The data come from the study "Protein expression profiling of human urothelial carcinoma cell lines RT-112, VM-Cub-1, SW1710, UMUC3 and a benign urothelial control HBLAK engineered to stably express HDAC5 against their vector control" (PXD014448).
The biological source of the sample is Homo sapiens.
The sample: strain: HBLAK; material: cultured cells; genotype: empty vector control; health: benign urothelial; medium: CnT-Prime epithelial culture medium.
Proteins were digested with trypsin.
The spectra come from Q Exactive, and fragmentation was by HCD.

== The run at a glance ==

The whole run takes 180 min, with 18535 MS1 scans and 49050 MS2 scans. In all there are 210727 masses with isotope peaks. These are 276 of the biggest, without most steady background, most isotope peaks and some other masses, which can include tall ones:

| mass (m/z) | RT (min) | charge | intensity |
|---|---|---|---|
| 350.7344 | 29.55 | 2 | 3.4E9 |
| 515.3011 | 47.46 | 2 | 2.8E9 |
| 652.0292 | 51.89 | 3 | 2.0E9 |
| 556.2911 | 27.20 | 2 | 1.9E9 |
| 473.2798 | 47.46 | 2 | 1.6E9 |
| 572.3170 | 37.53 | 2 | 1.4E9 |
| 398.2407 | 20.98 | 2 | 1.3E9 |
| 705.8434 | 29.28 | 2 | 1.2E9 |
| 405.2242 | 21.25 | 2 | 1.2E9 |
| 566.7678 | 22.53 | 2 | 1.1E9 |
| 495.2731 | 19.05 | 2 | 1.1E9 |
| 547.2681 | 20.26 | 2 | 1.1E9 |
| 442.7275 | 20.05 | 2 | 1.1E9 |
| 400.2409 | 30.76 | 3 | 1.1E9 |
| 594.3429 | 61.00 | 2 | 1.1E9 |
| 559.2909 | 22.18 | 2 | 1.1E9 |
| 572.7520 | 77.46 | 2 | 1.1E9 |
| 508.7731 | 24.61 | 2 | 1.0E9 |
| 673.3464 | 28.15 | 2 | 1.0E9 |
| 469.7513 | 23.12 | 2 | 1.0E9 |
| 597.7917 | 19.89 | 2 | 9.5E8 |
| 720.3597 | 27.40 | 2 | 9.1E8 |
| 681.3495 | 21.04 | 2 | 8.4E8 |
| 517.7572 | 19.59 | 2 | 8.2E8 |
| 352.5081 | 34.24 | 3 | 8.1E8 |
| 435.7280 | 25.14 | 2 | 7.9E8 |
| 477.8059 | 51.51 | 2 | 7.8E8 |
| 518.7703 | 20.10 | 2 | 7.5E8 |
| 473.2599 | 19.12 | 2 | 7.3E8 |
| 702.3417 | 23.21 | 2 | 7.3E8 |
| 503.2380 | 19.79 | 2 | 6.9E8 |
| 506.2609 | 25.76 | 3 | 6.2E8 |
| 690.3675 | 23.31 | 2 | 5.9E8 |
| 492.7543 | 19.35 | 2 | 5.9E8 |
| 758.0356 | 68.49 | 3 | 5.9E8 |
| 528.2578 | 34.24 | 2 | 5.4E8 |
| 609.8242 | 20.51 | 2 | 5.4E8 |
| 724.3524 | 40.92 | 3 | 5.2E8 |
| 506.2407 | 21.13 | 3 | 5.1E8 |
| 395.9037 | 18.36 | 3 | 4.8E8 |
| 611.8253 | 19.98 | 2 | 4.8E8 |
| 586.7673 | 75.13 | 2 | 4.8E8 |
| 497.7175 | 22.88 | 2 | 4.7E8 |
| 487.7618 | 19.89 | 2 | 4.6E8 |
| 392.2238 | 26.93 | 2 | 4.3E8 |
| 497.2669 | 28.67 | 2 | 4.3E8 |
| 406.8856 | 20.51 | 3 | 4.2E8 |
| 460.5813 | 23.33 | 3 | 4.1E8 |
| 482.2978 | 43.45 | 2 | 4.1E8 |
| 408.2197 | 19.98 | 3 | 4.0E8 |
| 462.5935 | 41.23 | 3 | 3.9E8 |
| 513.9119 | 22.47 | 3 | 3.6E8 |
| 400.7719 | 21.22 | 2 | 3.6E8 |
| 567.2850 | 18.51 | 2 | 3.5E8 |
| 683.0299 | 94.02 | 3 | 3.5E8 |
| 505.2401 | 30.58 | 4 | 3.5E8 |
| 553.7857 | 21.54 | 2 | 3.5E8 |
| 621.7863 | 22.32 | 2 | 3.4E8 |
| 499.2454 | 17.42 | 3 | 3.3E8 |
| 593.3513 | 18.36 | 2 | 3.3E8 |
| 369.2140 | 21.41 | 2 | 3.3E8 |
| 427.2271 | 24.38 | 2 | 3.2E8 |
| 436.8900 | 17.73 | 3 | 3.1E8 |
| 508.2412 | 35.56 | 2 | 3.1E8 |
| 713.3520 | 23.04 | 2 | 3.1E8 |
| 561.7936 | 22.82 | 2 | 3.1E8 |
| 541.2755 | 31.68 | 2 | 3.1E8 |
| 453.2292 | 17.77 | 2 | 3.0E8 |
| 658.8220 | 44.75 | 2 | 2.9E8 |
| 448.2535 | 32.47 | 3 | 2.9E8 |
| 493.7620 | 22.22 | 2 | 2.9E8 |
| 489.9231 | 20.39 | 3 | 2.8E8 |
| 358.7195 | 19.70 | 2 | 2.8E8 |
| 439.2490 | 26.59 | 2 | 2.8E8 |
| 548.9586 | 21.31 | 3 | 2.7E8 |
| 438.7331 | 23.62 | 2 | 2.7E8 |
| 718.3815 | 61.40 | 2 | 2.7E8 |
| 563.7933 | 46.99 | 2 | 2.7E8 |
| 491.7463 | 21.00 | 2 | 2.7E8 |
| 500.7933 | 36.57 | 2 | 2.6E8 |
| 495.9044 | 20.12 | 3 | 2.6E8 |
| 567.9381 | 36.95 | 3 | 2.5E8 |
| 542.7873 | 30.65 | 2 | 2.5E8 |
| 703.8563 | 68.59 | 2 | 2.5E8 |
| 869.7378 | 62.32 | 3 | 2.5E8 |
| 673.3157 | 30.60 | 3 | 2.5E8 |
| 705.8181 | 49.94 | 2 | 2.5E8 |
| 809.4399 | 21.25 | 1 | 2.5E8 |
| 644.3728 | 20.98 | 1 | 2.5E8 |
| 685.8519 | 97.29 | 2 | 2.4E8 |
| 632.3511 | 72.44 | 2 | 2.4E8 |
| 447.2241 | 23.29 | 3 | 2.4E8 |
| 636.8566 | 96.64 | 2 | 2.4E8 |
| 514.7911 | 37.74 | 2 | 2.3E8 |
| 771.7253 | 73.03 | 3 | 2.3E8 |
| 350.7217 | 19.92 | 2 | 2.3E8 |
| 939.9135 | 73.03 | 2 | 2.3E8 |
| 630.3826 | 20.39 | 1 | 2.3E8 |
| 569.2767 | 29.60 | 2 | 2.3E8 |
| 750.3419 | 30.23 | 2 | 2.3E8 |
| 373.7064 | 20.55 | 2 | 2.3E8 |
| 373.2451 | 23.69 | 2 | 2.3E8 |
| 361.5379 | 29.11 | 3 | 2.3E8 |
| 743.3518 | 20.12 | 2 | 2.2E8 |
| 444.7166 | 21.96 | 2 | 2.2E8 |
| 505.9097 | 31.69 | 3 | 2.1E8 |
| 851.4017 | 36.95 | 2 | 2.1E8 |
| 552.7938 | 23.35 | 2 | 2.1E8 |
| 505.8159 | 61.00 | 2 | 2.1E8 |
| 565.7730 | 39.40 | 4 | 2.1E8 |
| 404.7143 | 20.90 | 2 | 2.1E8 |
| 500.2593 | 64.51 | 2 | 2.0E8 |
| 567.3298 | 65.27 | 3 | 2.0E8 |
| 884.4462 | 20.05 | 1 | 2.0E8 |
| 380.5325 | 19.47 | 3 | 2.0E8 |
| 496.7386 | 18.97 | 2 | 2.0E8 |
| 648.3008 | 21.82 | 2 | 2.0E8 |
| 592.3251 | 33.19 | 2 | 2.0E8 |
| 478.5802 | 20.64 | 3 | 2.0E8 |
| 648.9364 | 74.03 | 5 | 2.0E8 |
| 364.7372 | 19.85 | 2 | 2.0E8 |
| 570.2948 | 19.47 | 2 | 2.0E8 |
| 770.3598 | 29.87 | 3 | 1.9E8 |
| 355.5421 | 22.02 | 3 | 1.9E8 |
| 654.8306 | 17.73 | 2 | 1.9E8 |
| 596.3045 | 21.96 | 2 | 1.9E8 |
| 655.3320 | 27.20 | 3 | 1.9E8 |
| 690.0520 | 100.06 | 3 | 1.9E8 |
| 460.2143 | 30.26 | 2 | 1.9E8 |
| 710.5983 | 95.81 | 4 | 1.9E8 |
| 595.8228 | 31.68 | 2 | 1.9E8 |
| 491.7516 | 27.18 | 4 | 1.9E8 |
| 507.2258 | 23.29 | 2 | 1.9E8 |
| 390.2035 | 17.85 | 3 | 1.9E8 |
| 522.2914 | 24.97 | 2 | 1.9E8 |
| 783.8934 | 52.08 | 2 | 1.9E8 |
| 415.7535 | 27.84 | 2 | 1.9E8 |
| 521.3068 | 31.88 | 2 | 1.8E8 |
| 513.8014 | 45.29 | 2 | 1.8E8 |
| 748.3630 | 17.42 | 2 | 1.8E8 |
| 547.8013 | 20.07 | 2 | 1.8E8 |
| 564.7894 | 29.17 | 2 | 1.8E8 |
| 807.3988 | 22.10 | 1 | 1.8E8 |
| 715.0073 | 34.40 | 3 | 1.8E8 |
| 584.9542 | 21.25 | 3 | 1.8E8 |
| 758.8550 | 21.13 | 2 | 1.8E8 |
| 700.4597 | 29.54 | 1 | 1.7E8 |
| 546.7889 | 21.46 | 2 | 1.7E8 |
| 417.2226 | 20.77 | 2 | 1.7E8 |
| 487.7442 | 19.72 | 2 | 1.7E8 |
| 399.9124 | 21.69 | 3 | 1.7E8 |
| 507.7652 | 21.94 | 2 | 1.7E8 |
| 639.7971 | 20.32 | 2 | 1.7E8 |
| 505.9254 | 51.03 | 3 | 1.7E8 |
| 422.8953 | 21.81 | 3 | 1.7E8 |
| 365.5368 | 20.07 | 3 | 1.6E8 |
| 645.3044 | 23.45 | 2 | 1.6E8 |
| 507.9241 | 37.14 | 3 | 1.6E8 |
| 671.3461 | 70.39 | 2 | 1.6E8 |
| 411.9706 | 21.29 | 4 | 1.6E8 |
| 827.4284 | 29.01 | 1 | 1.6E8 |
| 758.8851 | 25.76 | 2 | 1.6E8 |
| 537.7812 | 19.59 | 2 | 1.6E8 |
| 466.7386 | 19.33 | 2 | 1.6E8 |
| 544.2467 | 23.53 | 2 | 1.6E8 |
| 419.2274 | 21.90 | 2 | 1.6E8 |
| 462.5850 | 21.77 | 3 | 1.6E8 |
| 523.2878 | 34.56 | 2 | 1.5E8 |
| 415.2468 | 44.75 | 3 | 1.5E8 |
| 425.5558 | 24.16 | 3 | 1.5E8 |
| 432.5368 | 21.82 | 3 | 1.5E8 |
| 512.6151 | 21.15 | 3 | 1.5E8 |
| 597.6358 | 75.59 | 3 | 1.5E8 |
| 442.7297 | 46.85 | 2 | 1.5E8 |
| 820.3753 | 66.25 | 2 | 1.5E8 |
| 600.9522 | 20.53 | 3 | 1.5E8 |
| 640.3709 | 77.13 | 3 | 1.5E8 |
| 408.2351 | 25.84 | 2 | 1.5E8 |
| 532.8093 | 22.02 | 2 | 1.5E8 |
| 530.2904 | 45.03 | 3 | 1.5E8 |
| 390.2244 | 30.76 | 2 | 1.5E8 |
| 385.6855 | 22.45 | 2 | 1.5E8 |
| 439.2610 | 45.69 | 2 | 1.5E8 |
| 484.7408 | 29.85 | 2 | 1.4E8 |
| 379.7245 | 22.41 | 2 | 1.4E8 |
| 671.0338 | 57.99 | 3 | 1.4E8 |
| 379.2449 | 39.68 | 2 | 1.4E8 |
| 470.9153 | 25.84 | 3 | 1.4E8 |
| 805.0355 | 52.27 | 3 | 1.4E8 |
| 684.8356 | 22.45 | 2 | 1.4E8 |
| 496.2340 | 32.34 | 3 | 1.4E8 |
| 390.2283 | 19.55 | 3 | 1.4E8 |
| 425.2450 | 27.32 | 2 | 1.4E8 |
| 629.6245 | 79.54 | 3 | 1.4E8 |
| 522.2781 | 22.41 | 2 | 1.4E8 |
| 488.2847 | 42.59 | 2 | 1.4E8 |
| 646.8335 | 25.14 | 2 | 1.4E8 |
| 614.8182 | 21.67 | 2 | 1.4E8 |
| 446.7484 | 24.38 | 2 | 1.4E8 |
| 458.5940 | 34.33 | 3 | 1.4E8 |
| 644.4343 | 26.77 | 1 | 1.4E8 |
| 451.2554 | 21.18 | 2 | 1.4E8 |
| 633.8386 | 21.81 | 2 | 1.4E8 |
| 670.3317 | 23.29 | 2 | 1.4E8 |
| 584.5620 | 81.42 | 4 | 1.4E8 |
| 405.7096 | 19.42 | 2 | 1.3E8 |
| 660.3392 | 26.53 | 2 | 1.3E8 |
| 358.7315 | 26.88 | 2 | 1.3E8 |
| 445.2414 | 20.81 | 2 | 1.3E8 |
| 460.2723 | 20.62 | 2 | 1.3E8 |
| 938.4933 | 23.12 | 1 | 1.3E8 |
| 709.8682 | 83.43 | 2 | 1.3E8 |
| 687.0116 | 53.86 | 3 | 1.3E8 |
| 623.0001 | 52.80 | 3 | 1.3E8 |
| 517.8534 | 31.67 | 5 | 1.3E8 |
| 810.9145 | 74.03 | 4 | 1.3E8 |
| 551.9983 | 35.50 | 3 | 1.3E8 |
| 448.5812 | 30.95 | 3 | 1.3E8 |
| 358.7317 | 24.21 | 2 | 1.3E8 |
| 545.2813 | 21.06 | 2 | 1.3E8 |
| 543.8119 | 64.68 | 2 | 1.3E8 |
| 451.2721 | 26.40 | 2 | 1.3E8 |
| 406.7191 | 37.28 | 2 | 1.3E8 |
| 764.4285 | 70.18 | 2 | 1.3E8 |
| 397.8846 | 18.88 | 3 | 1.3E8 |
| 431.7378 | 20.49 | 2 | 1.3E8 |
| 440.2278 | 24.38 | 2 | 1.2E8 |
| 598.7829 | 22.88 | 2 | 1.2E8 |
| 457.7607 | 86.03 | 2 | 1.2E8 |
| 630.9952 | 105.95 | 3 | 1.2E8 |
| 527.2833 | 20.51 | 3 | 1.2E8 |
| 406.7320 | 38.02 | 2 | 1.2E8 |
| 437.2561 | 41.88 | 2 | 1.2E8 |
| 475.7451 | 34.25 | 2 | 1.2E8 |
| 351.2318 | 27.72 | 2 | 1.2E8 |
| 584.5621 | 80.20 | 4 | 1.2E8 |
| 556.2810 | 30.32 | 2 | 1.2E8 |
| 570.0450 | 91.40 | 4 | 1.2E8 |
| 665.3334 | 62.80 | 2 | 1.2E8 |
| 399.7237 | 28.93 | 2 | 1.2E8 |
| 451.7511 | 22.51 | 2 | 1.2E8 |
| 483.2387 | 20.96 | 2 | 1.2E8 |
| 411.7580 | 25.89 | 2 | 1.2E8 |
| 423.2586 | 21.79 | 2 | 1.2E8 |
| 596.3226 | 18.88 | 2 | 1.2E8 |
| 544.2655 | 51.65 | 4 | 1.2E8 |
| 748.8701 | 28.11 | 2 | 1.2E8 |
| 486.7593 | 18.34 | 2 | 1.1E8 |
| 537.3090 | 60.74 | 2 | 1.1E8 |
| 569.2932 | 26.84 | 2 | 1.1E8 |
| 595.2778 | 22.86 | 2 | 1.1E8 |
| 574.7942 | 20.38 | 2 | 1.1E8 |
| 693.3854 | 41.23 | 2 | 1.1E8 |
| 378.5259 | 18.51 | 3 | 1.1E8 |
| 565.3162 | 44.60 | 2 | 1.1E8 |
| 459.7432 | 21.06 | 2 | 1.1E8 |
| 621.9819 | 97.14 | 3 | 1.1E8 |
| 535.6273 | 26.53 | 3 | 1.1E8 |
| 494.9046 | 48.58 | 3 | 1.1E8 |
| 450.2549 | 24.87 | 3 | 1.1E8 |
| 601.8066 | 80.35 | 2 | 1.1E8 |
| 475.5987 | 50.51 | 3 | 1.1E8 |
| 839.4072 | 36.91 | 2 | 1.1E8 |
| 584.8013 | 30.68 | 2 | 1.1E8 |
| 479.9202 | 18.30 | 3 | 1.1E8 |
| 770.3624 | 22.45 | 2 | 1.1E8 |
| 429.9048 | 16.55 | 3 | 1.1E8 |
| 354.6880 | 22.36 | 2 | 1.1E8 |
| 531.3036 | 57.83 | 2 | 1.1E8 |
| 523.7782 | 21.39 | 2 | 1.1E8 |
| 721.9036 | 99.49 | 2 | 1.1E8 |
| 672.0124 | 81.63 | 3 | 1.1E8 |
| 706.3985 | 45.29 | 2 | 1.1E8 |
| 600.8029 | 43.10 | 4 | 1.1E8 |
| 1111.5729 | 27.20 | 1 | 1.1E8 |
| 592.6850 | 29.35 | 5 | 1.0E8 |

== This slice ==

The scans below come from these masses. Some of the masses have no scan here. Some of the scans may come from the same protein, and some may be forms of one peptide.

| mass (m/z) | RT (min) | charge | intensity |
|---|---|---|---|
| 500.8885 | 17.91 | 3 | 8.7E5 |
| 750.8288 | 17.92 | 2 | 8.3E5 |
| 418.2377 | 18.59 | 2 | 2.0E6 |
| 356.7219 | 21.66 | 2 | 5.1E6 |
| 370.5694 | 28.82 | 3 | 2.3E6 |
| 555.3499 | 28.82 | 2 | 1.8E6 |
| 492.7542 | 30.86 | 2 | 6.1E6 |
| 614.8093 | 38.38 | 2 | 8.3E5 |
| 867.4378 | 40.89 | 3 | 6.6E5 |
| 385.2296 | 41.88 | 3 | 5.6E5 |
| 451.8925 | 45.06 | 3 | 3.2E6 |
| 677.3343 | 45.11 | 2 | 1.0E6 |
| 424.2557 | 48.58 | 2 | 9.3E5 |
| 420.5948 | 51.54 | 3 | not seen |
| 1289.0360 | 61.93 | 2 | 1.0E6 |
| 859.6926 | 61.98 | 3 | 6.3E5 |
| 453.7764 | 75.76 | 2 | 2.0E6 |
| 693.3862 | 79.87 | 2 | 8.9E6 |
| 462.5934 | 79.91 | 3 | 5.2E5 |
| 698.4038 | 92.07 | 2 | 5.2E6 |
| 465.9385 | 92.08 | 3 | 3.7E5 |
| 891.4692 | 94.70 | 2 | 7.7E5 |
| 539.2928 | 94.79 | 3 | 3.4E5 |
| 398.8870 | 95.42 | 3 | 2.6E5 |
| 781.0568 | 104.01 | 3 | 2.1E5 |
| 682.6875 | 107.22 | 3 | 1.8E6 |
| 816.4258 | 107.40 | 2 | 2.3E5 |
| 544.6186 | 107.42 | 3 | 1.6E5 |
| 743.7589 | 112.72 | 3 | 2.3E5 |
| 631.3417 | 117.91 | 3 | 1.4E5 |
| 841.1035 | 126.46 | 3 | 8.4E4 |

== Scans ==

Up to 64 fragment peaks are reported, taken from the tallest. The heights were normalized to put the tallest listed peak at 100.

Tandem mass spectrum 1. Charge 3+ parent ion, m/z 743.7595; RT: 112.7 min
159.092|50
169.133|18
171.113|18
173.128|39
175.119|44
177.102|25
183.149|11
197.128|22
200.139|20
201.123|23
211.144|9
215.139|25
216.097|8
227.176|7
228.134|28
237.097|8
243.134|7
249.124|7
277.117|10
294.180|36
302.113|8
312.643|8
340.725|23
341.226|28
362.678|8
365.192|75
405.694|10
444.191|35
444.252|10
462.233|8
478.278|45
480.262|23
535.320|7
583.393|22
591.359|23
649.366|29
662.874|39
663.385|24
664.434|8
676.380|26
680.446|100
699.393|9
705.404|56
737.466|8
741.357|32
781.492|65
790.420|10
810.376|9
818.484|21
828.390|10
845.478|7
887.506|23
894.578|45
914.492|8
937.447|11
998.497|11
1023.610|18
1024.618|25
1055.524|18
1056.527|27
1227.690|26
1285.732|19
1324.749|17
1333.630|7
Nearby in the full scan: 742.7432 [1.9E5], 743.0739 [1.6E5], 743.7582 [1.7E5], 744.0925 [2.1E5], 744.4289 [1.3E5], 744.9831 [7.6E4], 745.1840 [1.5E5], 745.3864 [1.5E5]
Sequences that fit: {"[+57.0215]-VAHILNISPPLNLNPVWFK": 0.70}
Protein: Hydroxysteroid dehydrogenase-like protein 2 (HSDL2, Q6YN16), if the peptide is right
Labelled peaks: 294.180 is y(2); 480.262 is y(3); 676.380 is y(5); 790.420 is y(6); 1227.690 is y(10); 1324.749 is y(11); 662.874 is y(11)++; 228.134 is b(2); 365.192 is b(3); 478.278 is b(4); 591.359 is b(5); 705.404 is b(6); 818.484 is b(7); 887.506 is b(8)-H2O; 444.252 is b(8)-H2O++; 200.139 is a(2); 535.320 is internal PPLNL; 649.366 is internal PPLNLN; 159.092 is imm W

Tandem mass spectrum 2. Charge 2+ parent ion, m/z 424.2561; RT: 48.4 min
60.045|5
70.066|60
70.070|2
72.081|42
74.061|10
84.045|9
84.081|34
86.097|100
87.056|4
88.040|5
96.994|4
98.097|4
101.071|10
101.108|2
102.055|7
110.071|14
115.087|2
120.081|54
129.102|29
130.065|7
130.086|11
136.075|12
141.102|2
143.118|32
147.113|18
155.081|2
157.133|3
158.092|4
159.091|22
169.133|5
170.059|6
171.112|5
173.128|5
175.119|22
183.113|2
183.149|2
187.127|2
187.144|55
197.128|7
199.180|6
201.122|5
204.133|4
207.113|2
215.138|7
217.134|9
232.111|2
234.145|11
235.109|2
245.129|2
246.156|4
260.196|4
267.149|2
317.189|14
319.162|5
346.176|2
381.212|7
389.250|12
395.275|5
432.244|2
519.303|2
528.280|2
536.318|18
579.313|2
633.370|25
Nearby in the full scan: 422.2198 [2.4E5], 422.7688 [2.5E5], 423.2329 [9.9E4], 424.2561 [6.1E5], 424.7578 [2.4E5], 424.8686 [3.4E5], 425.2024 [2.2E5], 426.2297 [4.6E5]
Sequences that fit: {"TLPFTLR": 0.98}
Protein: Stonin-2 (STON2, Q8WXE9)
Labelled peaks: 175.119 is y(1); 389.250 is y(3); 536.318 is y(4); 633.370 is y(5); 317.189 is y(5)++; 215.138 is b(2); 158.092 is y(1)-NH3; 197.128 is b(2)-H2O; 74.061 is a(1); 187.144 is a(2); 217.134 is internal PF-CO; 245.129 is internal PF; 346.176 is internal PFT; 70.066 is imm P; 86.097 is imm L/I; 120.081 is imm F

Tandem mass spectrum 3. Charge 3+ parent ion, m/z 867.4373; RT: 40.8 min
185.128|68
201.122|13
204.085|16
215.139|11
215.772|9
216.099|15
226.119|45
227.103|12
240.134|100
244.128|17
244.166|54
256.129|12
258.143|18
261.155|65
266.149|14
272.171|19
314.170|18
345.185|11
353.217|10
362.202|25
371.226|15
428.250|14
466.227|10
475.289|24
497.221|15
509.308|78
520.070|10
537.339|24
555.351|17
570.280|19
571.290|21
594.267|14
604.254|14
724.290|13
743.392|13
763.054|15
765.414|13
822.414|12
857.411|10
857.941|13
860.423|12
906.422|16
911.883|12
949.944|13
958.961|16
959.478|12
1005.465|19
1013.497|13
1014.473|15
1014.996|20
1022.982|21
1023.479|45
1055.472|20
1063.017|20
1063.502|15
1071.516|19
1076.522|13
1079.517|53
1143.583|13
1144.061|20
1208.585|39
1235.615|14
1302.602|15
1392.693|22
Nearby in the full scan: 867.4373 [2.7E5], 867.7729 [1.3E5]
Sequences that fit: {"AIEKLEEEQHALFARDEDLTNK picked at isotope +1": 0.50, "AIEKLEEEQ[+0.9840]HALFARDEDLTNK": 0.35}
Protein: Isoform 4 of Inhibitor of nuclear factor kappa-B kinase-interacting protein (IKBIP, Q70UQ0-4)
Labelled peaks, assuming the first: 261.155 is y(2); 362.202 is y(3); 475.289 is y(4); 1208.585 is y(10); 1392.693 is y(12); 1022.982 is y(17)++; 1079.517 is y(18)++; 1143.583 is y(19)++; 185.128 is b(2); 314.170 is b(3); 555.351 is b(5); 1063.017 is b(18)++; 244.128 is y(2)-NH3; 949.944 is y(16)-NH3++; 1014.473 is y(17)-NH3++; 537.339 is b(5)-H2O; 353.217 is internal IEK-H2O; 371.226 is internal IEK; 1023.479 is y(17)++ iso1

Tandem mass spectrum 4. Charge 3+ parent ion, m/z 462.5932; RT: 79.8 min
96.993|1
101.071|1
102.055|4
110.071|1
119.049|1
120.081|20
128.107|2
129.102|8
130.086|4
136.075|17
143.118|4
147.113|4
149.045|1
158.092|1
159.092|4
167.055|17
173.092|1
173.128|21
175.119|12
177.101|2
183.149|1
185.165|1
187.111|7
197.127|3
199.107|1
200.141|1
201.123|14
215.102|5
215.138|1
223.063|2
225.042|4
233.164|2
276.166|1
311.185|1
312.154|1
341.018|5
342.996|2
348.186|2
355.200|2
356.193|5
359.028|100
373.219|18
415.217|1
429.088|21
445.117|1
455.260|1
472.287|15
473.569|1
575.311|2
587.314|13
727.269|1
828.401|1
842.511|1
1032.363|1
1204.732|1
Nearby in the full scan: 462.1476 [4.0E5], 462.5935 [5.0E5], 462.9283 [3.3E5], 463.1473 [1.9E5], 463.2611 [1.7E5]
Sequences that fit: {"SLVDLTAVDVPTR": 0.99}
Protein: NADH dehydrogenase [ubiquinone] iron-sulfur protein 3, mitochondrial (NDUFS3, O75489)
Labelled peaks: 175.119 is y(1); 276.166 is y(2); 373.219 is y(3); 187.111 is y(3)++; 472.287 is y(4); 587.314 is y(5); 201.123 is b(2); 415.217 is b(4); 158.092 is y(1)-NH3; 356.193 is y(3)-NH3; 455.260 is y(4)-NH3; 173.128 is a(2); 312.154 is internal DVP

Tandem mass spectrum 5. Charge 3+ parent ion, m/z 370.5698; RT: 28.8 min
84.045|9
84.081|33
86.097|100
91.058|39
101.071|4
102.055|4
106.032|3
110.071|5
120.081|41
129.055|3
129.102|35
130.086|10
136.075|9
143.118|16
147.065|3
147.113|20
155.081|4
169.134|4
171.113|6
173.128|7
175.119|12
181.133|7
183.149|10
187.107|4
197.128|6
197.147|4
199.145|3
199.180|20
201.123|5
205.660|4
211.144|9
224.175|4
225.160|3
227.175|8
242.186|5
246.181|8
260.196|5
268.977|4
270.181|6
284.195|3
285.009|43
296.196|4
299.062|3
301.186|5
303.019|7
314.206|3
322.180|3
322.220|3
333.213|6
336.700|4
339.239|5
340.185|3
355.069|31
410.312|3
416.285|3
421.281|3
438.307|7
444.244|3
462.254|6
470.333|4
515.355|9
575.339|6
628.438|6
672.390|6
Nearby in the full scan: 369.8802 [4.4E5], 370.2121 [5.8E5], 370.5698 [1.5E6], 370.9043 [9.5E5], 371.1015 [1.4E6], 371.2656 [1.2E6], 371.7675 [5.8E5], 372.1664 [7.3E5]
Sequences that fit: {"KLPVPLESVK": 0.99}
Protein: E3 SUMO-protein ligase RanBP2 (RANBP2, P49792) (or a close relative)
Labelled peaks: 147.113 is y(1); 246.181 is y(2); 333.213 is y(3); 462.254 is y(4); 575.339 is y(5); 672.390 is y(6); 336.700 is y(6)++; 242.186 is b(2); 339.239 is b(3); 438.307 is b(4); 129.102 is y(1)-H2O; 130.086 is y(1)-NH3; 444.244 is y(4)-H2O; 224.175 is b(2)-H2O; 225.160 is b(2)-NH3; 421.281 is b(4)-NH3; 211.144 is b(4)-NH3++; 410.312 is a(4); 340.185 is internal PLE; 84.045 is imm E-H2O; 84.081 is imm K-NH3; 86.097 is imm L/I; 102.055 is imm E

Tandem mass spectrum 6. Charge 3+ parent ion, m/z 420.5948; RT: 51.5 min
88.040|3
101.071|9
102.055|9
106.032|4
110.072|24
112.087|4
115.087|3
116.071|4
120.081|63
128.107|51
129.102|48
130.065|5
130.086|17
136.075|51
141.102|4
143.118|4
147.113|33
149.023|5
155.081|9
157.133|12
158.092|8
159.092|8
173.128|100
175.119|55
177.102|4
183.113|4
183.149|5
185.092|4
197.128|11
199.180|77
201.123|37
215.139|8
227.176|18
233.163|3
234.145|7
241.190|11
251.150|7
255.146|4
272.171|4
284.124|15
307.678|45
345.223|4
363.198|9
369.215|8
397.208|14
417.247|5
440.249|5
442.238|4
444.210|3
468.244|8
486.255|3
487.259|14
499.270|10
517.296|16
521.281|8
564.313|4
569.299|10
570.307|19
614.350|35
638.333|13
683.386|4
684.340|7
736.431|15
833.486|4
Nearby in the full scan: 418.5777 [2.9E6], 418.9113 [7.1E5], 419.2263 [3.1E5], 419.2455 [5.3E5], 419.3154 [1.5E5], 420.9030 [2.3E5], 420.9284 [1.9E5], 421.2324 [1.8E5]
Sequences that fit: {"SLILPPEHILK": 0.90}
Protein: Suppressor of tumorigenicity 7 protein (ST7, Q9NRC1) (or a close relative)
Labelled peaks: 147.113 is y(1); 736.431 is y(6); 833.486 is y(7); 417.247 is y(7)++; 201.123 is b(2); 129.102 is y(1)-H2O; 130.086 is y(1)-NH3; 183.113 is b(2)-H2O; 173.128 is a(2); 102.055 is imm E; 110.072 is imm H

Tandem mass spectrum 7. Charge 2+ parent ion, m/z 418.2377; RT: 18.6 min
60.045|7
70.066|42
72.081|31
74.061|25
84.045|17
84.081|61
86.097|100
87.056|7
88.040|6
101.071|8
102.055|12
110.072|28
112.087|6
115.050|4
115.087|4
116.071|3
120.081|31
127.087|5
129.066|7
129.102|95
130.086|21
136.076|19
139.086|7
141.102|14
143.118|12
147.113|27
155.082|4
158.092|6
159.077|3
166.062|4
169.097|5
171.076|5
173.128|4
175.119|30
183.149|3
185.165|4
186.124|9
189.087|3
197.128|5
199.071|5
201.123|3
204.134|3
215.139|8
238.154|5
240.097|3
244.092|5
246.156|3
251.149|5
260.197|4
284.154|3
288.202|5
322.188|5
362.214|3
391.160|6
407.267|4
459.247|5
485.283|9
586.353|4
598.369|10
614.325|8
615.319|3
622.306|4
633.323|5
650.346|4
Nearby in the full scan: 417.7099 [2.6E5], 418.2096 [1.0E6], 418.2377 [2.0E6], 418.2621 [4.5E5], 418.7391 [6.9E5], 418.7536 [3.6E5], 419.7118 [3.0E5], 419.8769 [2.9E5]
Sequences that fit: {"GKQDFLK": 0.98}
Protein: E3 SUMO-protein ligase RanBP2 (RANBP2, P49792) (or a close relative)
Labelled peaks: 147.113 is y(1); 260.197 is y(2); 407.267 is y(3); 650.346 is y(5); 186.124 is b(2); 129.102 is y(1)-H2O; 130.086 is y(1)-NH3; 633.323 is y(5)-NH3; 169.097 is b(2)-NH3; 391.160 is internal QDF; 84.045 is imm Q-NH3; 84.081 is imm K-NH3; 86.097 is imm L/I; 88.040 is imm D; 101.071 is imm Q; 120.081 is imm F

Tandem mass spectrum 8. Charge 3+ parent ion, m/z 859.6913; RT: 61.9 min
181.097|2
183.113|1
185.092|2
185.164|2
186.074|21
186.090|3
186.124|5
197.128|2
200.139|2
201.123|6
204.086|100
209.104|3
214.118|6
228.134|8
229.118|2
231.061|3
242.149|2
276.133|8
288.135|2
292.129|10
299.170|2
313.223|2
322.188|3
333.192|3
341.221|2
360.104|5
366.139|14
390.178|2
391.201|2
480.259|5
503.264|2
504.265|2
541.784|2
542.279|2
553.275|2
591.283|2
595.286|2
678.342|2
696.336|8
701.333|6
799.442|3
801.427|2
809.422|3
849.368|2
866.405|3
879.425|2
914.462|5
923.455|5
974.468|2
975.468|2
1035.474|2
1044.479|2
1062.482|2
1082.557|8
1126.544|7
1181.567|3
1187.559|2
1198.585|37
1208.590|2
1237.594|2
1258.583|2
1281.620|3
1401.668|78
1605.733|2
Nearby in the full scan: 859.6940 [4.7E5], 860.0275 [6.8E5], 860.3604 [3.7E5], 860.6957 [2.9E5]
Sequences that fit: {"FQN[+1378.4757]ITDFWK": 0.90}
Protein: Isoform 4 of Inhibitor of nuclear factor kappa-B kinase-interacting protein (IKBIP, Q70UQ0-4)
Labelled peaks: 333.192 is y(2); 480.259 is y(3); 595.286 is y(4); 696.336 is y(5); 809.422 is y(6); 923.455 is y(7); 276.133 is b(2); 390.178 is b(3); 503.264 is b(4); 866.405 is b(7); 701.333 is b(6)-H2O; 849.368 is b(7)-NH3; 1035.474 is b(8)-NH3; 186.074 is HexNAc-H2O oxonium; 204.086 is HexNAc oxonium; 366.139 is HexHexNAc oxonium; 1198.585 is Y0; 1401.668 is Y1; 200.139 is internal NI-CO; 228.134 is internal NI

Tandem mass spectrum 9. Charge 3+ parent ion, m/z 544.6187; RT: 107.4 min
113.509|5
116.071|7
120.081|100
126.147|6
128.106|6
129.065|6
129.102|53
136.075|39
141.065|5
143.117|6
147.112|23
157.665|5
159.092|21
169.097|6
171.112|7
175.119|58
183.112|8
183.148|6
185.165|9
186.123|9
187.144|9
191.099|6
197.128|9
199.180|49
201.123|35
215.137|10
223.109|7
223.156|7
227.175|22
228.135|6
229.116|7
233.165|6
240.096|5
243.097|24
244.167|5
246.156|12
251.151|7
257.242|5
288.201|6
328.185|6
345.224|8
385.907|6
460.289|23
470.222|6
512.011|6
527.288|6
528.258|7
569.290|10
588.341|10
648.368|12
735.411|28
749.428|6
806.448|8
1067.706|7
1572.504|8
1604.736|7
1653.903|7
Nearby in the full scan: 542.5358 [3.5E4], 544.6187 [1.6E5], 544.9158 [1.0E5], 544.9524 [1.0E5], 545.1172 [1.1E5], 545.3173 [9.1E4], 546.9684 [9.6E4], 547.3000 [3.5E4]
Sequences that fit: {"[+42.0106]-EAINVEQAFQTIAR": 0.85}
Protein: Ras-related protein Rab-7a (RAB7A, P51149)
Labelled peaks: 175.119 is y(1); 246.156 is y(2); 460.289 is y(4); 588.341 is y(5); 735.411 is y(6); 806.448 is y(7); 243.097 is b(2); 470.222 is b(4); 569.290 is b(5); 328.185 is a(3); 120.081 is imm F

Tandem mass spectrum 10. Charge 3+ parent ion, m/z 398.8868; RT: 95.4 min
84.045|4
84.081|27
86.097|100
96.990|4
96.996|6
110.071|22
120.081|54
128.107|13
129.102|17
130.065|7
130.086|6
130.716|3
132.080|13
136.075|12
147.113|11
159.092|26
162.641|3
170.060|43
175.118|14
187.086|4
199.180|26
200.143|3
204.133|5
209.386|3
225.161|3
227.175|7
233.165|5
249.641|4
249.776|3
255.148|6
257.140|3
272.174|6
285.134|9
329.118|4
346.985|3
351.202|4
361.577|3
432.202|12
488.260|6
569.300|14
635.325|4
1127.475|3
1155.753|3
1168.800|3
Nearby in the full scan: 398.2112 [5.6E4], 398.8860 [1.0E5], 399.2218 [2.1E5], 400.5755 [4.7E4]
Sequences that fit: {"WLLFFHFGK": 0.99}
Protein: DnaJ homolog subfamily C member 10 (DNAJC10, Q8IXB1)
Labelled peaks: 147.113 is y(1); 204.133 is y(2); 351.202 is y(3); 488.260 is y(4); 635.325 is y(5); 129.102 is y(1)-H2O; 130.086 is y(1)-NH3; 272.174 is a(2); 199.180 is internal LL-CO; 227.175 is internal LL; 257.140 is internal FH-CO; 285.134 is internal FH; 432.202 is internal FFH; 84.081 is imm K-NH3; 86.097 is imm L/I; 110.071 is imm H; 120.081 is imm F; 159.092 is imm W

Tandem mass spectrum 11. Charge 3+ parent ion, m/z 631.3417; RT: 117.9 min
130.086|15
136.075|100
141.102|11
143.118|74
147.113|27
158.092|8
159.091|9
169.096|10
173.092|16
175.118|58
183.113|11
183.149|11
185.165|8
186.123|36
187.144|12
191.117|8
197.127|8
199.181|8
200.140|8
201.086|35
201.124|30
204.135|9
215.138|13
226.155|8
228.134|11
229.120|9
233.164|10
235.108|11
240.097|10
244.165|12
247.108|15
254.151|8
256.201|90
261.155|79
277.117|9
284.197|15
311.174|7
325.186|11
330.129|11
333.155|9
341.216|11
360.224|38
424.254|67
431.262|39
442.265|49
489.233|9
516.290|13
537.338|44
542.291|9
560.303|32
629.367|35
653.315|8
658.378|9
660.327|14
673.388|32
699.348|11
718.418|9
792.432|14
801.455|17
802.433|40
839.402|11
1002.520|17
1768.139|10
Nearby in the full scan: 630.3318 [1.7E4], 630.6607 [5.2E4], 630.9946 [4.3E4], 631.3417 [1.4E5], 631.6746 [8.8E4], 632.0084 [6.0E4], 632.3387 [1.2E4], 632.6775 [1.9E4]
Sequences that fit: {"[+57.0215]-LLGTIYTAAEEIEAVGGK": 0.75}
Protein: Hydroxysteroid dehydrogenase-like protein 2 (HSDL2, Q6YN16), if the peptide is right
Labelled peaks: 147.113 is y(1); 204.135 is y(2); 261.155 is y(3); 360.224 is y(4); 431.262 is y(5); 560.303 is y(6); 673.388 is y(7); 802.433 is y(8); 1002.520 is y(10); 284.197 is b(2); 341.216 is b(3); 442.265 is b(4); 718.418 is b(6); 130.086 is y(1)-NH3; 186.123 is y(2)-H2O; 542.291 is y(6)-H2O; 660.327 is y(13)-H2O++; 424.254 is b(4)-H2O; 537.338 is b(5)-H2O; 801.455 is b(7)-H2O; 143.118 is a(1); 256.201 is a(2); 173.092 is internal TA; 187.144 is internal TI-CO; 197.127 is internal TI-H2O; 201.086 is internal AE; 215.138 is internal TI; 228.134 is internal AVG; 330.129 is internal AEE; 136.075 is imm Y

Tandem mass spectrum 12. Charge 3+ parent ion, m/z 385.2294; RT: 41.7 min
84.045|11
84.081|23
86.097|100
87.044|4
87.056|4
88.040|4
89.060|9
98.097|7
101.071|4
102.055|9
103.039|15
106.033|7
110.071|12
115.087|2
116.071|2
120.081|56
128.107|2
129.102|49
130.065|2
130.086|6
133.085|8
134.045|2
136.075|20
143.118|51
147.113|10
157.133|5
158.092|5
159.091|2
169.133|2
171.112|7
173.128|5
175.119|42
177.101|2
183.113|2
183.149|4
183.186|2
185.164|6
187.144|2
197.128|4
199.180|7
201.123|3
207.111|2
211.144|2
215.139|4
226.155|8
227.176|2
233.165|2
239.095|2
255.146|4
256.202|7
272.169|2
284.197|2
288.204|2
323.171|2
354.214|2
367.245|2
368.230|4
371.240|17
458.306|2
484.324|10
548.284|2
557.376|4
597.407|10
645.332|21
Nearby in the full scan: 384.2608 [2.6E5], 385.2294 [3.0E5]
Sequences that fit: {"[+57.0215]-IIPKPEFPR": 0.80}
Protein: Large ribosomal subunit protein uL24m (MRPL24, Q96A35), if the peptide is right
Labelled peaks: 175.119 is y(1); 272.169 is y(2); 548.284 is y(4); 645.332 is y(5); 323.171 is y(5)++; 171.112 is b(1); 284.197 is b(2); 368.230 is b(6)++; 158.092 is y(1)-NH3; 255.146 is y(2)-NH3; 143.118 is a(1); 256.202 is a(2); 183.149 is internal IP-CO; 211.144 is internal IP; 226.155 is internal PK; 84.045 is imm E-H2O; 84.081 is imm K-NH3; 86.097 is imm L/I; 102.055 is imm E; 120.081 is imm F

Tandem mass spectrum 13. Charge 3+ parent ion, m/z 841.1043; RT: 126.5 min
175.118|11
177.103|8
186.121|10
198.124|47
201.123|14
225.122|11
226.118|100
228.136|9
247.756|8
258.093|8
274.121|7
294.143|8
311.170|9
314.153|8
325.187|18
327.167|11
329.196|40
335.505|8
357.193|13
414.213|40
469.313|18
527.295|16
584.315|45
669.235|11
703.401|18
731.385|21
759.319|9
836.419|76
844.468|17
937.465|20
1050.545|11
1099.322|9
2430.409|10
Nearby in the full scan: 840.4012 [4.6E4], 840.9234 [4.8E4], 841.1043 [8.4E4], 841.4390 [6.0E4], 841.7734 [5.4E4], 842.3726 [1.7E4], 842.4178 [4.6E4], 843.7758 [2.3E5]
Sequences that fit: {"[+57.0215]-IWGLGFLPQVSTDLTPQTFSEK": 0.40}
Protein: DnaJ homolog subfamily C member 10 (DNAJC10, Q8IXB1), if the peptide is right
Labelled peaks: 836.419 is y(7); 937.465 is y(8); 1050.545 is y(9); 357.193 is b(2); 414.213 is b(3); 527.295 is b(4); 584.315 is b(5); 731.385 is b(6); 844.468 is b(7); 329.196 is a(2); 198.124 is internal PQ-CO; 226.118 is internal PQ; 228.136 is internal QV; 325.187 is internal PQV; 327.167 is internal TPQ

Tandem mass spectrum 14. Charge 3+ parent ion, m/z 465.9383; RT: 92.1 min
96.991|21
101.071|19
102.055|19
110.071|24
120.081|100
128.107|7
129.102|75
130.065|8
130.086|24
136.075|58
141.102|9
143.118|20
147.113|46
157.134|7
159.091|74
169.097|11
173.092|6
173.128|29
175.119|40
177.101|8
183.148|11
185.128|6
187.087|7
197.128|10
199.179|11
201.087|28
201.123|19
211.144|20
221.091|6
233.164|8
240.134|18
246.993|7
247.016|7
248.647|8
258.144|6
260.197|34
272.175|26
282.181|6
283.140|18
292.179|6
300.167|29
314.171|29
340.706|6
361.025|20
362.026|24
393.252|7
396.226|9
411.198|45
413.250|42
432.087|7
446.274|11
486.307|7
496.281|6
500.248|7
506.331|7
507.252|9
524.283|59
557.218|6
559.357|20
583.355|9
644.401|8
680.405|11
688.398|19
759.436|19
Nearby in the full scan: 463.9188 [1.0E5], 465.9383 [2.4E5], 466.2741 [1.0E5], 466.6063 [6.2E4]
Sequences that fit: {"IPANQLAELWLK": 0.99}
Protein: Myoferlin (MYOF, Q9NZM1)
Labelled peaks: 147.113 is y(1); 260.197 is y(2); 446.274 is y(3); 559.357 is y(4); 688.398 is y(5); 759.436 is y(6); 211.144 is b(2); 282.181 is b(3); 396.226 is b(4); 524.283 is b(5); 129.102 is y(1)-H2O; 130.086 is y(1)-NH3; 507.252 is b(5)-NH3; 183.148 is a(2); 283.140 is internal PAN; 314.171 is internal LAE; 411.198 is internal PANQ; 500.248 is internal AELW; 101.071 is imm Q; 102.055 is imm E; 159.091 is imm W

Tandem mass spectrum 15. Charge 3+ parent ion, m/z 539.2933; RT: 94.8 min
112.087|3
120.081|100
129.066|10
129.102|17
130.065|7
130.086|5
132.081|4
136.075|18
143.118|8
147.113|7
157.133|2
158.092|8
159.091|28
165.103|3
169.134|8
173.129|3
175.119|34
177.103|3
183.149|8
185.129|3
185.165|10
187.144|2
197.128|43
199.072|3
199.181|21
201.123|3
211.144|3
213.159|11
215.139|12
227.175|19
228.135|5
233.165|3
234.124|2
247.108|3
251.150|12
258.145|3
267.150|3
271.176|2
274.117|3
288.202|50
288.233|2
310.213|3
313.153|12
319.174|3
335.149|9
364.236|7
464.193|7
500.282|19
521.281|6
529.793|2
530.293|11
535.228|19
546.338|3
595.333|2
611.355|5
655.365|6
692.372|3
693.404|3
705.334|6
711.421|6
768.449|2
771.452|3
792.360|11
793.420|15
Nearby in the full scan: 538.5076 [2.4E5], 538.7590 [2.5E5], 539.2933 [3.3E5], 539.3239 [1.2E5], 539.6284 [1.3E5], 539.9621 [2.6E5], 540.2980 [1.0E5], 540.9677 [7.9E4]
Sequences that fit: {"IHILSFLSGLAEC[+57.0215]R": 0.99}
Protein: Stonin-2 (STON2, Q8WXE9)
Labelled peaks: 175.119 is y(1); 335.149 is y(2); 464.193 is y(3); 535.228 is y(4); 705.334 is y(6); 792.360 is y(7); 251.150 is b(2); 364.236 is b(3); 711.421 is b(6); 158.092 is y(1)-NH3; 546.338 is b(5)-H2O; 693.404 is b(6)-H2O; 258.145 is internal LSG; 112.087 is imm R-NH3; 120.081 is imm F

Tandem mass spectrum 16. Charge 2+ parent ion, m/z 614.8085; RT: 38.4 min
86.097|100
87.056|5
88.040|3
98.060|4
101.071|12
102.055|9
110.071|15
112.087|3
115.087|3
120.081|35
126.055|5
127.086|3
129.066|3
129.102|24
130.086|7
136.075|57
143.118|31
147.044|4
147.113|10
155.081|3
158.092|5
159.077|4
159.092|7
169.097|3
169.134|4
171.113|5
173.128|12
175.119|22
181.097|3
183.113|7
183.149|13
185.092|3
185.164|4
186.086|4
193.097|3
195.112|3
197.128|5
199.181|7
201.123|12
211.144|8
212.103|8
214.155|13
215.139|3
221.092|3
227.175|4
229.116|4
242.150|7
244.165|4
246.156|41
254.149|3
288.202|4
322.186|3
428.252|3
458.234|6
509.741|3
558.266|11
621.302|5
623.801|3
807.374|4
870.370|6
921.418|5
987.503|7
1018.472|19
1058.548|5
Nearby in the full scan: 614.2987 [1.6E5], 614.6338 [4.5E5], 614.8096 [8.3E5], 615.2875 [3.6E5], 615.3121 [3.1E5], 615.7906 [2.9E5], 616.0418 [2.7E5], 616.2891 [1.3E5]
Sequences that fit: {"IPPNWYPDAR": 0.99}
Protein: ATP-dependent RNA helicase SUPV3L1, mitochondrial (SUPV3L1, Q8IYB8)
Labelled peaks: 175.119 is y(1); 246.156 is y(2); 458.234 is y(4); 621.302 is y(5); 807.374 is y(6); 921.418 is y(7); 1018.472 is y(8); 509.741 is y(8)++; 558.266 is y(9)++; 211.144 is b(2); 158.092 is y(1)-NH3; 183.149 is a(2); 195.112 is internal PP; 212.103 is internal PN; 86.097 is imm L/I; 87.056 is imm N; 88.040 is imm D; 112.087 is imm R-NH3; 136.075 is imm Y; 159.092 is imm W

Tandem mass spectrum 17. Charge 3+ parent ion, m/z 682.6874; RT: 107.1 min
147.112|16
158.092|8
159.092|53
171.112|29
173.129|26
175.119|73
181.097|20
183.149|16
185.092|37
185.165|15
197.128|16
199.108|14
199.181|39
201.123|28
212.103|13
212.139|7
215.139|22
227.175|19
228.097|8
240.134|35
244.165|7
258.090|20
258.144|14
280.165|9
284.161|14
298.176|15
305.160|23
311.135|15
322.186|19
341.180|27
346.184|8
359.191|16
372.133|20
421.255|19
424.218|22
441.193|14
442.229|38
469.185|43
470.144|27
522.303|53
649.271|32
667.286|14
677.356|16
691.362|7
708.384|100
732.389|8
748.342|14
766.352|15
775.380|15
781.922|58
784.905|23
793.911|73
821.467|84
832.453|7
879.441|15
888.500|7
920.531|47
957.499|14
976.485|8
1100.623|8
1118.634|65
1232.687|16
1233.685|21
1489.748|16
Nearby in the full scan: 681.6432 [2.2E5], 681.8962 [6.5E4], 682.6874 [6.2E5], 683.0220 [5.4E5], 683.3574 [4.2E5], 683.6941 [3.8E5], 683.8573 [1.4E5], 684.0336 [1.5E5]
Sequences that fit: {"GSLTTPPC[+57.0215]NPTVLWTVFR": 0.99}
Protein: Carbonic anhydrase 12 (CA12, O43570)
Labelled peaks: 175.119 is y(1); 322.186 is y(2); 421.255 is y(3); 522.303 is y(4); 708.384 is y(5); 821.467 is y(6); 920.531 is y(7); 1118.634 is y(9); 1232.687 is y(10); 1489.748 is y(12); 793.911 is y(13)++; 258.144 is b(3); 359.191 is b(4); 158.092 is y(1)-NH3; 305.160 is y(2)-NH3; 691.362 is y(5)-NH3; 346.184 is y(5)-NH3++; 1100.623 is y(9)-H2O; 784.905 is y(13)-H2O++; 240.134 is b(3)-H2O; 341.180 is b(4)-H2O; 442.229 is b(5)-H2O; 171.112 is internal TP-CO; 173.129 is internal SL-CO; 181.097 is internal TP-H2O; 197.128 is internal LT-H2O; 199.108 is internal TP; 201.123 is internal SL; 212.103 is internal NP; 215.139 is internal LT; 258.090 is internal PC[+57.0215]; 280.165 is internal PTV-H2O; 298.176 is internal PTV; 372.133 is internal PC[+57.0215]N; 469.185 is internal PPC[+57.0215]N; 667.286 is internal PPC[+57.0215]NPT; 159.092 is imm W; 1233.685 is y(10) iso1

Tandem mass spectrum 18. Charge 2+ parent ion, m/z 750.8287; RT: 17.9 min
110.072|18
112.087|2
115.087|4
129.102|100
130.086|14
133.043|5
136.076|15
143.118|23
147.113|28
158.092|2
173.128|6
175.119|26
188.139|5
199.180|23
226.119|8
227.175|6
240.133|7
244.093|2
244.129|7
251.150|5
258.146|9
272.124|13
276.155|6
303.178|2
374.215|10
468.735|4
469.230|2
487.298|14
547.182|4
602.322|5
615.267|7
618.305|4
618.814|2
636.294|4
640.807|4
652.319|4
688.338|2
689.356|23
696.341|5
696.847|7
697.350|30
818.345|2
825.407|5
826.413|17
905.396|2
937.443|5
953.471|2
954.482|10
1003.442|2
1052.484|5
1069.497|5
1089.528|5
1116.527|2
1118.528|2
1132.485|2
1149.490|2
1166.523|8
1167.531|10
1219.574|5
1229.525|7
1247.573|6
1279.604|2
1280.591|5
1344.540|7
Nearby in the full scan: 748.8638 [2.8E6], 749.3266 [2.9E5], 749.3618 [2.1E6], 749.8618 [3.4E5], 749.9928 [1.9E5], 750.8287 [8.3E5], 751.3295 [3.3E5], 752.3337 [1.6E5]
Sequences that fit: {"[+57.0215]-VDC[+57.0215]DQHSDIAQR": 0.90}
Protein: Endoplasmic reticulum resident protein 44 (ERP44, Q9BS26)
Labelled peaks: 175.119 is y(1); 303.178 is y(2); 374.215 is y(3); 487.298 is y(4); 602.322 is y(5); 689.356 is y(6); 826.413 is y(7); 954.482 is y(8); 1069.497 is y(9); 1229.525 is y(10); 615.267 is y(10)++; 1344.540 is y(11); 272.124 is b(2); 547.182 is b(4); 158.092 is y(1)-NH3; 937.443 is y(8)-NH3; 468.735 is y(8)-H2O++; 469.230 is y(8)-NH3++; 1052.484 is y(9)-NH3; 129.102 is a(1); 244.129 is a(2); 244.093 is internal DQ; 110.072 is imm H; 112.087 is imm R-NH3; 133.043 is imm C(cam)

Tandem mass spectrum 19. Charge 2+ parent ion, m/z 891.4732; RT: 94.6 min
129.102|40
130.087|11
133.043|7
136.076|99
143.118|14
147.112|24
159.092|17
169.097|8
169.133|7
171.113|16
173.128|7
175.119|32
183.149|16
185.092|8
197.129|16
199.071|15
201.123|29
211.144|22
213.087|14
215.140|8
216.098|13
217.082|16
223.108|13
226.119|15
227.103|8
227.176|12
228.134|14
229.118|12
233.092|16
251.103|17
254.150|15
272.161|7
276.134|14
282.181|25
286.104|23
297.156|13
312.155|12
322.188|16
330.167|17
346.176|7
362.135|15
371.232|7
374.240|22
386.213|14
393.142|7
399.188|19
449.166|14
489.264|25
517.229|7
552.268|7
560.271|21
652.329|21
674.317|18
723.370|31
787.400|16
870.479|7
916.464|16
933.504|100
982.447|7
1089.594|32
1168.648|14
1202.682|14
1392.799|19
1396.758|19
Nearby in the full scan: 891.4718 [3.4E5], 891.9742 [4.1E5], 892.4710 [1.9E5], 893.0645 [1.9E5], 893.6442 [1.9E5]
Sequences that fit: {"YSESLLGVPIAYDNIK": 0.99}
Protein: DNA-directed RNA polymerase I subunit RPA43 (POLR1F, Q3B726)
Labelled peaks: 147.112 is y(1); 374.240 is y(3); 489.264 is y(4); 652.329 is y(5); 723.370 is y(6); 933.504 is y(8); 1089.594 is y(10); 1202.682 is y(11); 251.103 is b(2); 129.102 is y(1)-H2O; 130.087 is y(1)-NH3; 233.092 is b(2)-H2O; 362.135 is b(3)-H2O; 449.166 is b(4)-H2O; 223.108 is a(2); 143.118 is internal LG-CO; 169.133 is internal VP-CO; 171.113 is internal LG; 173.128 is internal SL-CO; 183.149 is internal PI-CO; 197.129 is internal VP; 199.071 is internal SE-H2O; 201.123 is internal SL; 211.144 is internal PI; 217.082 is internal SE; 227.176 is internal LL; 228.134 is internal NI; 254.150 is internal GVP; 282.181 is internal PIA; 312.155 is internal ESL-H2O; 330.167 is internal ESL; 371.232 is internal SLLG; 393.142 is internal YDN; 560.271 is internal PIAYD; 674.317 is internal PIAYDN; 136.076 is imm Y

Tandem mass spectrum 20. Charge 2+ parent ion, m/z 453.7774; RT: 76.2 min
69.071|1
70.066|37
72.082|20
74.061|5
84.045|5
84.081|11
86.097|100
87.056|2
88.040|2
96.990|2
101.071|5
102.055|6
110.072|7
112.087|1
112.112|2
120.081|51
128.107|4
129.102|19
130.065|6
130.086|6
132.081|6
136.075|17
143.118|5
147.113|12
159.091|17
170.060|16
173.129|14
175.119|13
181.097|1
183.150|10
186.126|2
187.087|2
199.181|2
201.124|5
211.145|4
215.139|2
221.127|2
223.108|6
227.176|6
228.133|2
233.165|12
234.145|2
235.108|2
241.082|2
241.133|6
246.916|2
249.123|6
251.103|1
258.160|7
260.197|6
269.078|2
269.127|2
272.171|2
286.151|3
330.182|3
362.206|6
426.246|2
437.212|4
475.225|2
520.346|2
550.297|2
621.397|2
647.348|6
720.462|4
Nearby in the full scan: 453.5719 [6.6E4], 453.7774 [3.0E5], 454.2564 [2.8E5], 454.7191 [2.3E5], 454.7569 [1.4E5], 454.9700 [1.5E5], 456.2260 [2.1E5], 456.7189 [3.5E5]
Sequences that fit: {"WVTFLLK": 0.99}
Protein: Myoferlin (MYOF, Q9NZM1)
Labelled peaks: 147.113 is y(1); 260.197 is y(2); 520.346 is y(4); 621.397 is y(5); 720.462 is y(6); 286.151 is b(2); 647.348 is b(5); 129.102 is y(1)-H2O; 130.086 is y(1)-NH3; 258.160 is a(2); 173.129 is internal VT-CO; 199.181 is internal LL-CO; 201.124 is internal VT; 221.127 is internal TF-CO; 227.176 is internal LL; 249.123 is internal TF; 362.206 is internal TFL; 72.082 is imm V; 74.061 is imm T; 84.081 is imm K-NH3; 86.097 is imm L/I; 120.081 is imm F; 159.091 is imm W

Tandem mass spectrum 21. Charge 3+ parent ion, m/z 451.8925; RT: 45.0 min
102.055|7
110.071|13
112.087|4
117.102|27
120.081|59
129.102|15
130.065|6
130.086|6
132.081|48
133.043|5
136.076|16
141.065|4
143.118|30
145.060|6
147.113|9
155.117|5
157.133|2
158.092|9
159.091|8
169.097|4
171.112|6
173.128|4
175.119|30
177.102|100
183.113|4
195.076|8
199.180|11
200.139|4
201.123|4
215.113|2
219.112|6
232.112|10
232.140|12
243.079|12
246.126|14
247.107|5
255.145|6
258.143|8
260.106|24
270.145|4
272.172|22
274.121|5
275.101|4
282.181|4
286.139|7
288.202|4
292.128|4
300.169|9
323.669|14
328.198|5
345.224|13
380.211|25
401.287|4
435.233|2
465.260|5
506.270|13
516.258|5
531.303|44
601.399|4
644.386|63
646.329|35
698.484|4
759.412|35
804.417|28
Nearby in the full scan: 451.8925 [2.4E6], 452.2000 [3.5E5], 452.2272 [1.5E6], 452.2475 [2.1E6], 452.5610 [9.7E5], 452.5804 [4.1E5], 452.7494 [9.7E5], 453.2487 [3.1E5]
Sequences that fit: {"TPSSSSTLAYSPR": 0.90}
Protein: E3 ubiquitin-protein ligase TRAF7 (TRAF7, Q6Q0C0)
Labelled peaks: 175.119 is y(1); 272.172 is y(2); 286.139 is b(3); 158.092 is y(1)-NH3; 255.145 is y(2)-NH3; 171.112 is a(2); 258.143 is a(3); 112.087 is imm R-NH3; 136.076 is imm Y

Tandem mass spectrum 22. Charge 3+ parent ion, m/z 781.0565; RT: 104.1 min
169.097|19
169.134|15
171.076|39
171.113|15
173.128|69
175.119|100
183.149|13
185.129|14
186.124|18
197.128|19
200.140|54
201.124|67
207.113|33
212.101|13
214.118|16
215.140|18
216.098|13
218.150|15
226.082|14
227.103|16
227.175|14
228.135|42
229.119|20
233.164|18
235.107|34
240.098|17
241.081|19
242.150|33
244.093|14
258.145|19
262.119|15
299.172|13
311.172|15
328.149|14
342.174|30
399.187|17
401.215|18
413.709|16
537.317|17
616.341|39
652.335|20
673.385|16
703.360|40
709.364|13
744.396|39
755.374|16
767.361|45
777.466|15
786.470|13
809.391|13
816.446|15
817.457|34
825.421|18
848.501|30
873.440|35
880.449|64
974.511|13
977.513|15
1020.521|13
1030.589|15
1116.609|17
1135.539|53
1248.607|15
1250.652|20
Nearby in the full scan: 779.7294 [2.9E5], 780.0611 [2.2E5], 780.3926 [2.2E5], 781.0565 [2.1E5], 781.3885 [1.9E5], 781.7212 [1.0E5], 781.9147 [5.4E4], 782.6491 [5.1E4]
Sequences that fit: {"SLGASVYC[+57.0215]VGVLDFEQAQLER": 0.90}
Protein: Anthrax toxin receptor 2 (ANTXR2, P58335)
Labelled peaks: 175.119 is y(1); 616.341 is y(5); 744.396 is y(6); 873.440 is y(7); 1020.521 is y(8); 1135.539 is y(9); 201.124 is b(2); 258.145 is b(3); 311.172 is b(4)-H2O; 173.128 is a(2); 216.098 is internal GAS; 242.150 is internal LGA

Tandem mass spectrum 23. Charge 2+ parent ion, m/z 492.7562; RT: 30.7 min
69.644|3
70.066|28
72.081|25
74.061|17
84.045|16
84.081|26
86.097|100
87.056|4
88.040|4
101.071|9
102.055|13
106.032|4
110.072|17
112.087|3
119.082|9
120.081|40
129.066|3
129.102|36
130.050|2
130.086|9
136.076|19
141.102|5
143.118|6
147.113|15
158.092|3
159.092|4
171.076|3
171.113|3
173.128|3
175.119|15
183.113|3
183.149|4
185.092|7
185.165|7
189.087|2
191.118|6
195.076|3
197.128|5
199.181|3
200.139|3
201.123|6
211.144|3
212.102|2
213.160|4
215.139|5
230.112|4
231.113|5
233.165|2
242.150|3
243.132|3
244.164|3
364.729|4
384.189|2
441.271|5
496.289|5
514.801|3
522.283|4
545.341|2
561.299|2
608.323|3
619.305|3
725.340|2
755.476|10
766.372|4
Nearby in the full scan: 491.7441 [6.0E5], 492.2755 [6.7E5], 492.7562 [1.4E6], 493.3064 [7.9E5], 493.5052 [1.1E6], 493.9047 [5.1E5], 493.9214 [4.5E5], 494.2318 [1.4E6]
Sequences that fit: none found

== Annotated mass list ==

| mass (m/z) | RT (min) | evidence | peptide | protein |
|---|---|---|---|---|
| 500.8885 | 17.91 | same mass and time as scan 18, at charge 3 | [+57.0215]-VDC[+57.0215]DQHSDIAQR | ERP44 |
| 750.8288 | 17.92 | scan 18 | [+57.0215]-VDC[+57.0215]DQHSDIAQR | ERP44 |
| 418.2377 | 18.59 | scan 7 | GKQDFLK | RANBP2 (or a close relative) |
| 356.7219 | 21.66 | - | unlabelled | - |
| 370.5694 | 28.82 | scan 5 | KLPVPLESVK | RANBP2 (or a close relative) |
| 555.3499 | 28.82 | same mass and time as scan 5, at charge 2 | KLPVPLESVK | RANBP2 (or a close relative) |
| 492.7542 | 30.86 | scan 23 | unlabelled | - |
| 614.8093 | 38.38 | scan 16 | IPPNWYPDAR | SUPV3L1 |
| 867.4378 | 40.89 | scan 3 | AIEKLEEEQHALFARDEDLTNK picked at isotope +1 (uncertain) | IKBIP |
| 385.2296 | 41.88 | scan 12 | [+57.0215]-IIPKPEFPR (uncertain) | MRPL24, if the peptide is right |
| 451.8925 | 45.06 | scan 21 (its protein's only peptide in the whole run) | TPSSSSTLAYSPR | TRAF7 (rests on one peptide) |
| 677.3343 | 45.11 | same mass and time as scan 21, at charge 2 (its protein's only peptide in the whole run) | TPSSSSTLAYSPR | TRAF7 (rests on one peptide) |
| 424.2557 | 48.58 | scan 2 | TLPFTLR | STON2 |
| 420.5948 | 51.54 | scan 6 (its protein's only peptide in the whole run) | SLILPPEHILK | ST7 (or a close relative) (rests on one peptide) |
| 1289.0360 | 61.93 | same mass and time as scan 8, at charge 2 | FQN[+1378.4757]ITDFWK | IKBIP |
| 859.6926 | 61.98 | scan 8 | FQN[+1378.4757]ITDFWK | IKBIP |
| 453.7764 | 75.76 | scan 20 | WVTFLLK | MYOF |
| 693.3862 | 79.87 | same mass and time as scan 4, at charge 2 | SLVDLTAVDVPTR | NDUFS3 |
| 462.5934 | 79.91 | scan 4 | SLVDLTAVDVPTR | NDUFS3 |
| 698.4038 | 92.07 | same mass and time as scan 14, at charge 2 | IPANQLAELWLK | MYOF |
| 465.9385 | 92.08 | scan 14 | IPANQLAELWLK | MYOF |
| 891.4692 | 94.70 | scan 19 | YSESLLGVPIAYDNIK | POLR1F |
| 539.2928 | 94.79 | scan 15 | IHILSFLSGLAEC[+57.0215]R | STON2 |
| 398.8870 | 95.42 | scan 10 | WLLFFHFGK | DNAJC10 |
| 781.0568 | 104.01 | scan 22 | SLGASVYC[+57.0215]VGVLDFEQAQLER | ANTXR2 |
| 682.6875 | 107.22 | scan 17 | GSLTTPPC[+57.0215]NPTVLWTVFR | CA12 |
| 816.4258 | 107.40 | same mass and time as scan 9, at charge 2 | [+42.0106]-EAINVEQAFQTIAR | RAB7A |
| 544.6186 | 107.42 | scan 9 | [+42.0106]-EAINVEQAFQTIAR | RAB7A |
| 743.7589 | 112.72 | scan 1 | [+57.0215]-VAHILNISPPLNLNPVWFK (uncertain) | HSDL2, if the peptide is right |
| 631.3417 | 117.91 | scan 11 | [+57.0215]-LLGTIYTAAEEIEAVGGK (uncertain) | HSDL2, if the peptide is right |
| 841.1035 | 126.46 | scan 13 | [+57.0215]-IWGLGFLPQVSTDLTPQTFSEK (only a guess) | DNAJC10, if the peptide is right |

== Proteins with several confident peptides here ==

- Scans 2 and 15: 2 peptides of Stonin-2 (STON2, Q8WXE9). These scans cover residues 599-612 and 685-691 of its 905 residues.
- Scans 3 and 8: 2 peptides of Isoform 4 of Inhibitor of nuclear factor kappa-B kinase-interacting protein (IKBIP, Q70UQ0-4). These scans cover residues 152-160 and 237-258 of its 377 residues.
- Scans 5 and 7: 2 peptides of E3 SUMO-protein ligase RanBP2 (RANBP2, P49792). These scans cover residues 364-370 and 734-743 of its 3224 residues. Each could also come from a close relative.
- Scans 14 and 20: 2 peptides of Myoferlin (MYOF, Q9NZM1). These scans cover residues 357-363 and 682-693 of its 2061 residues.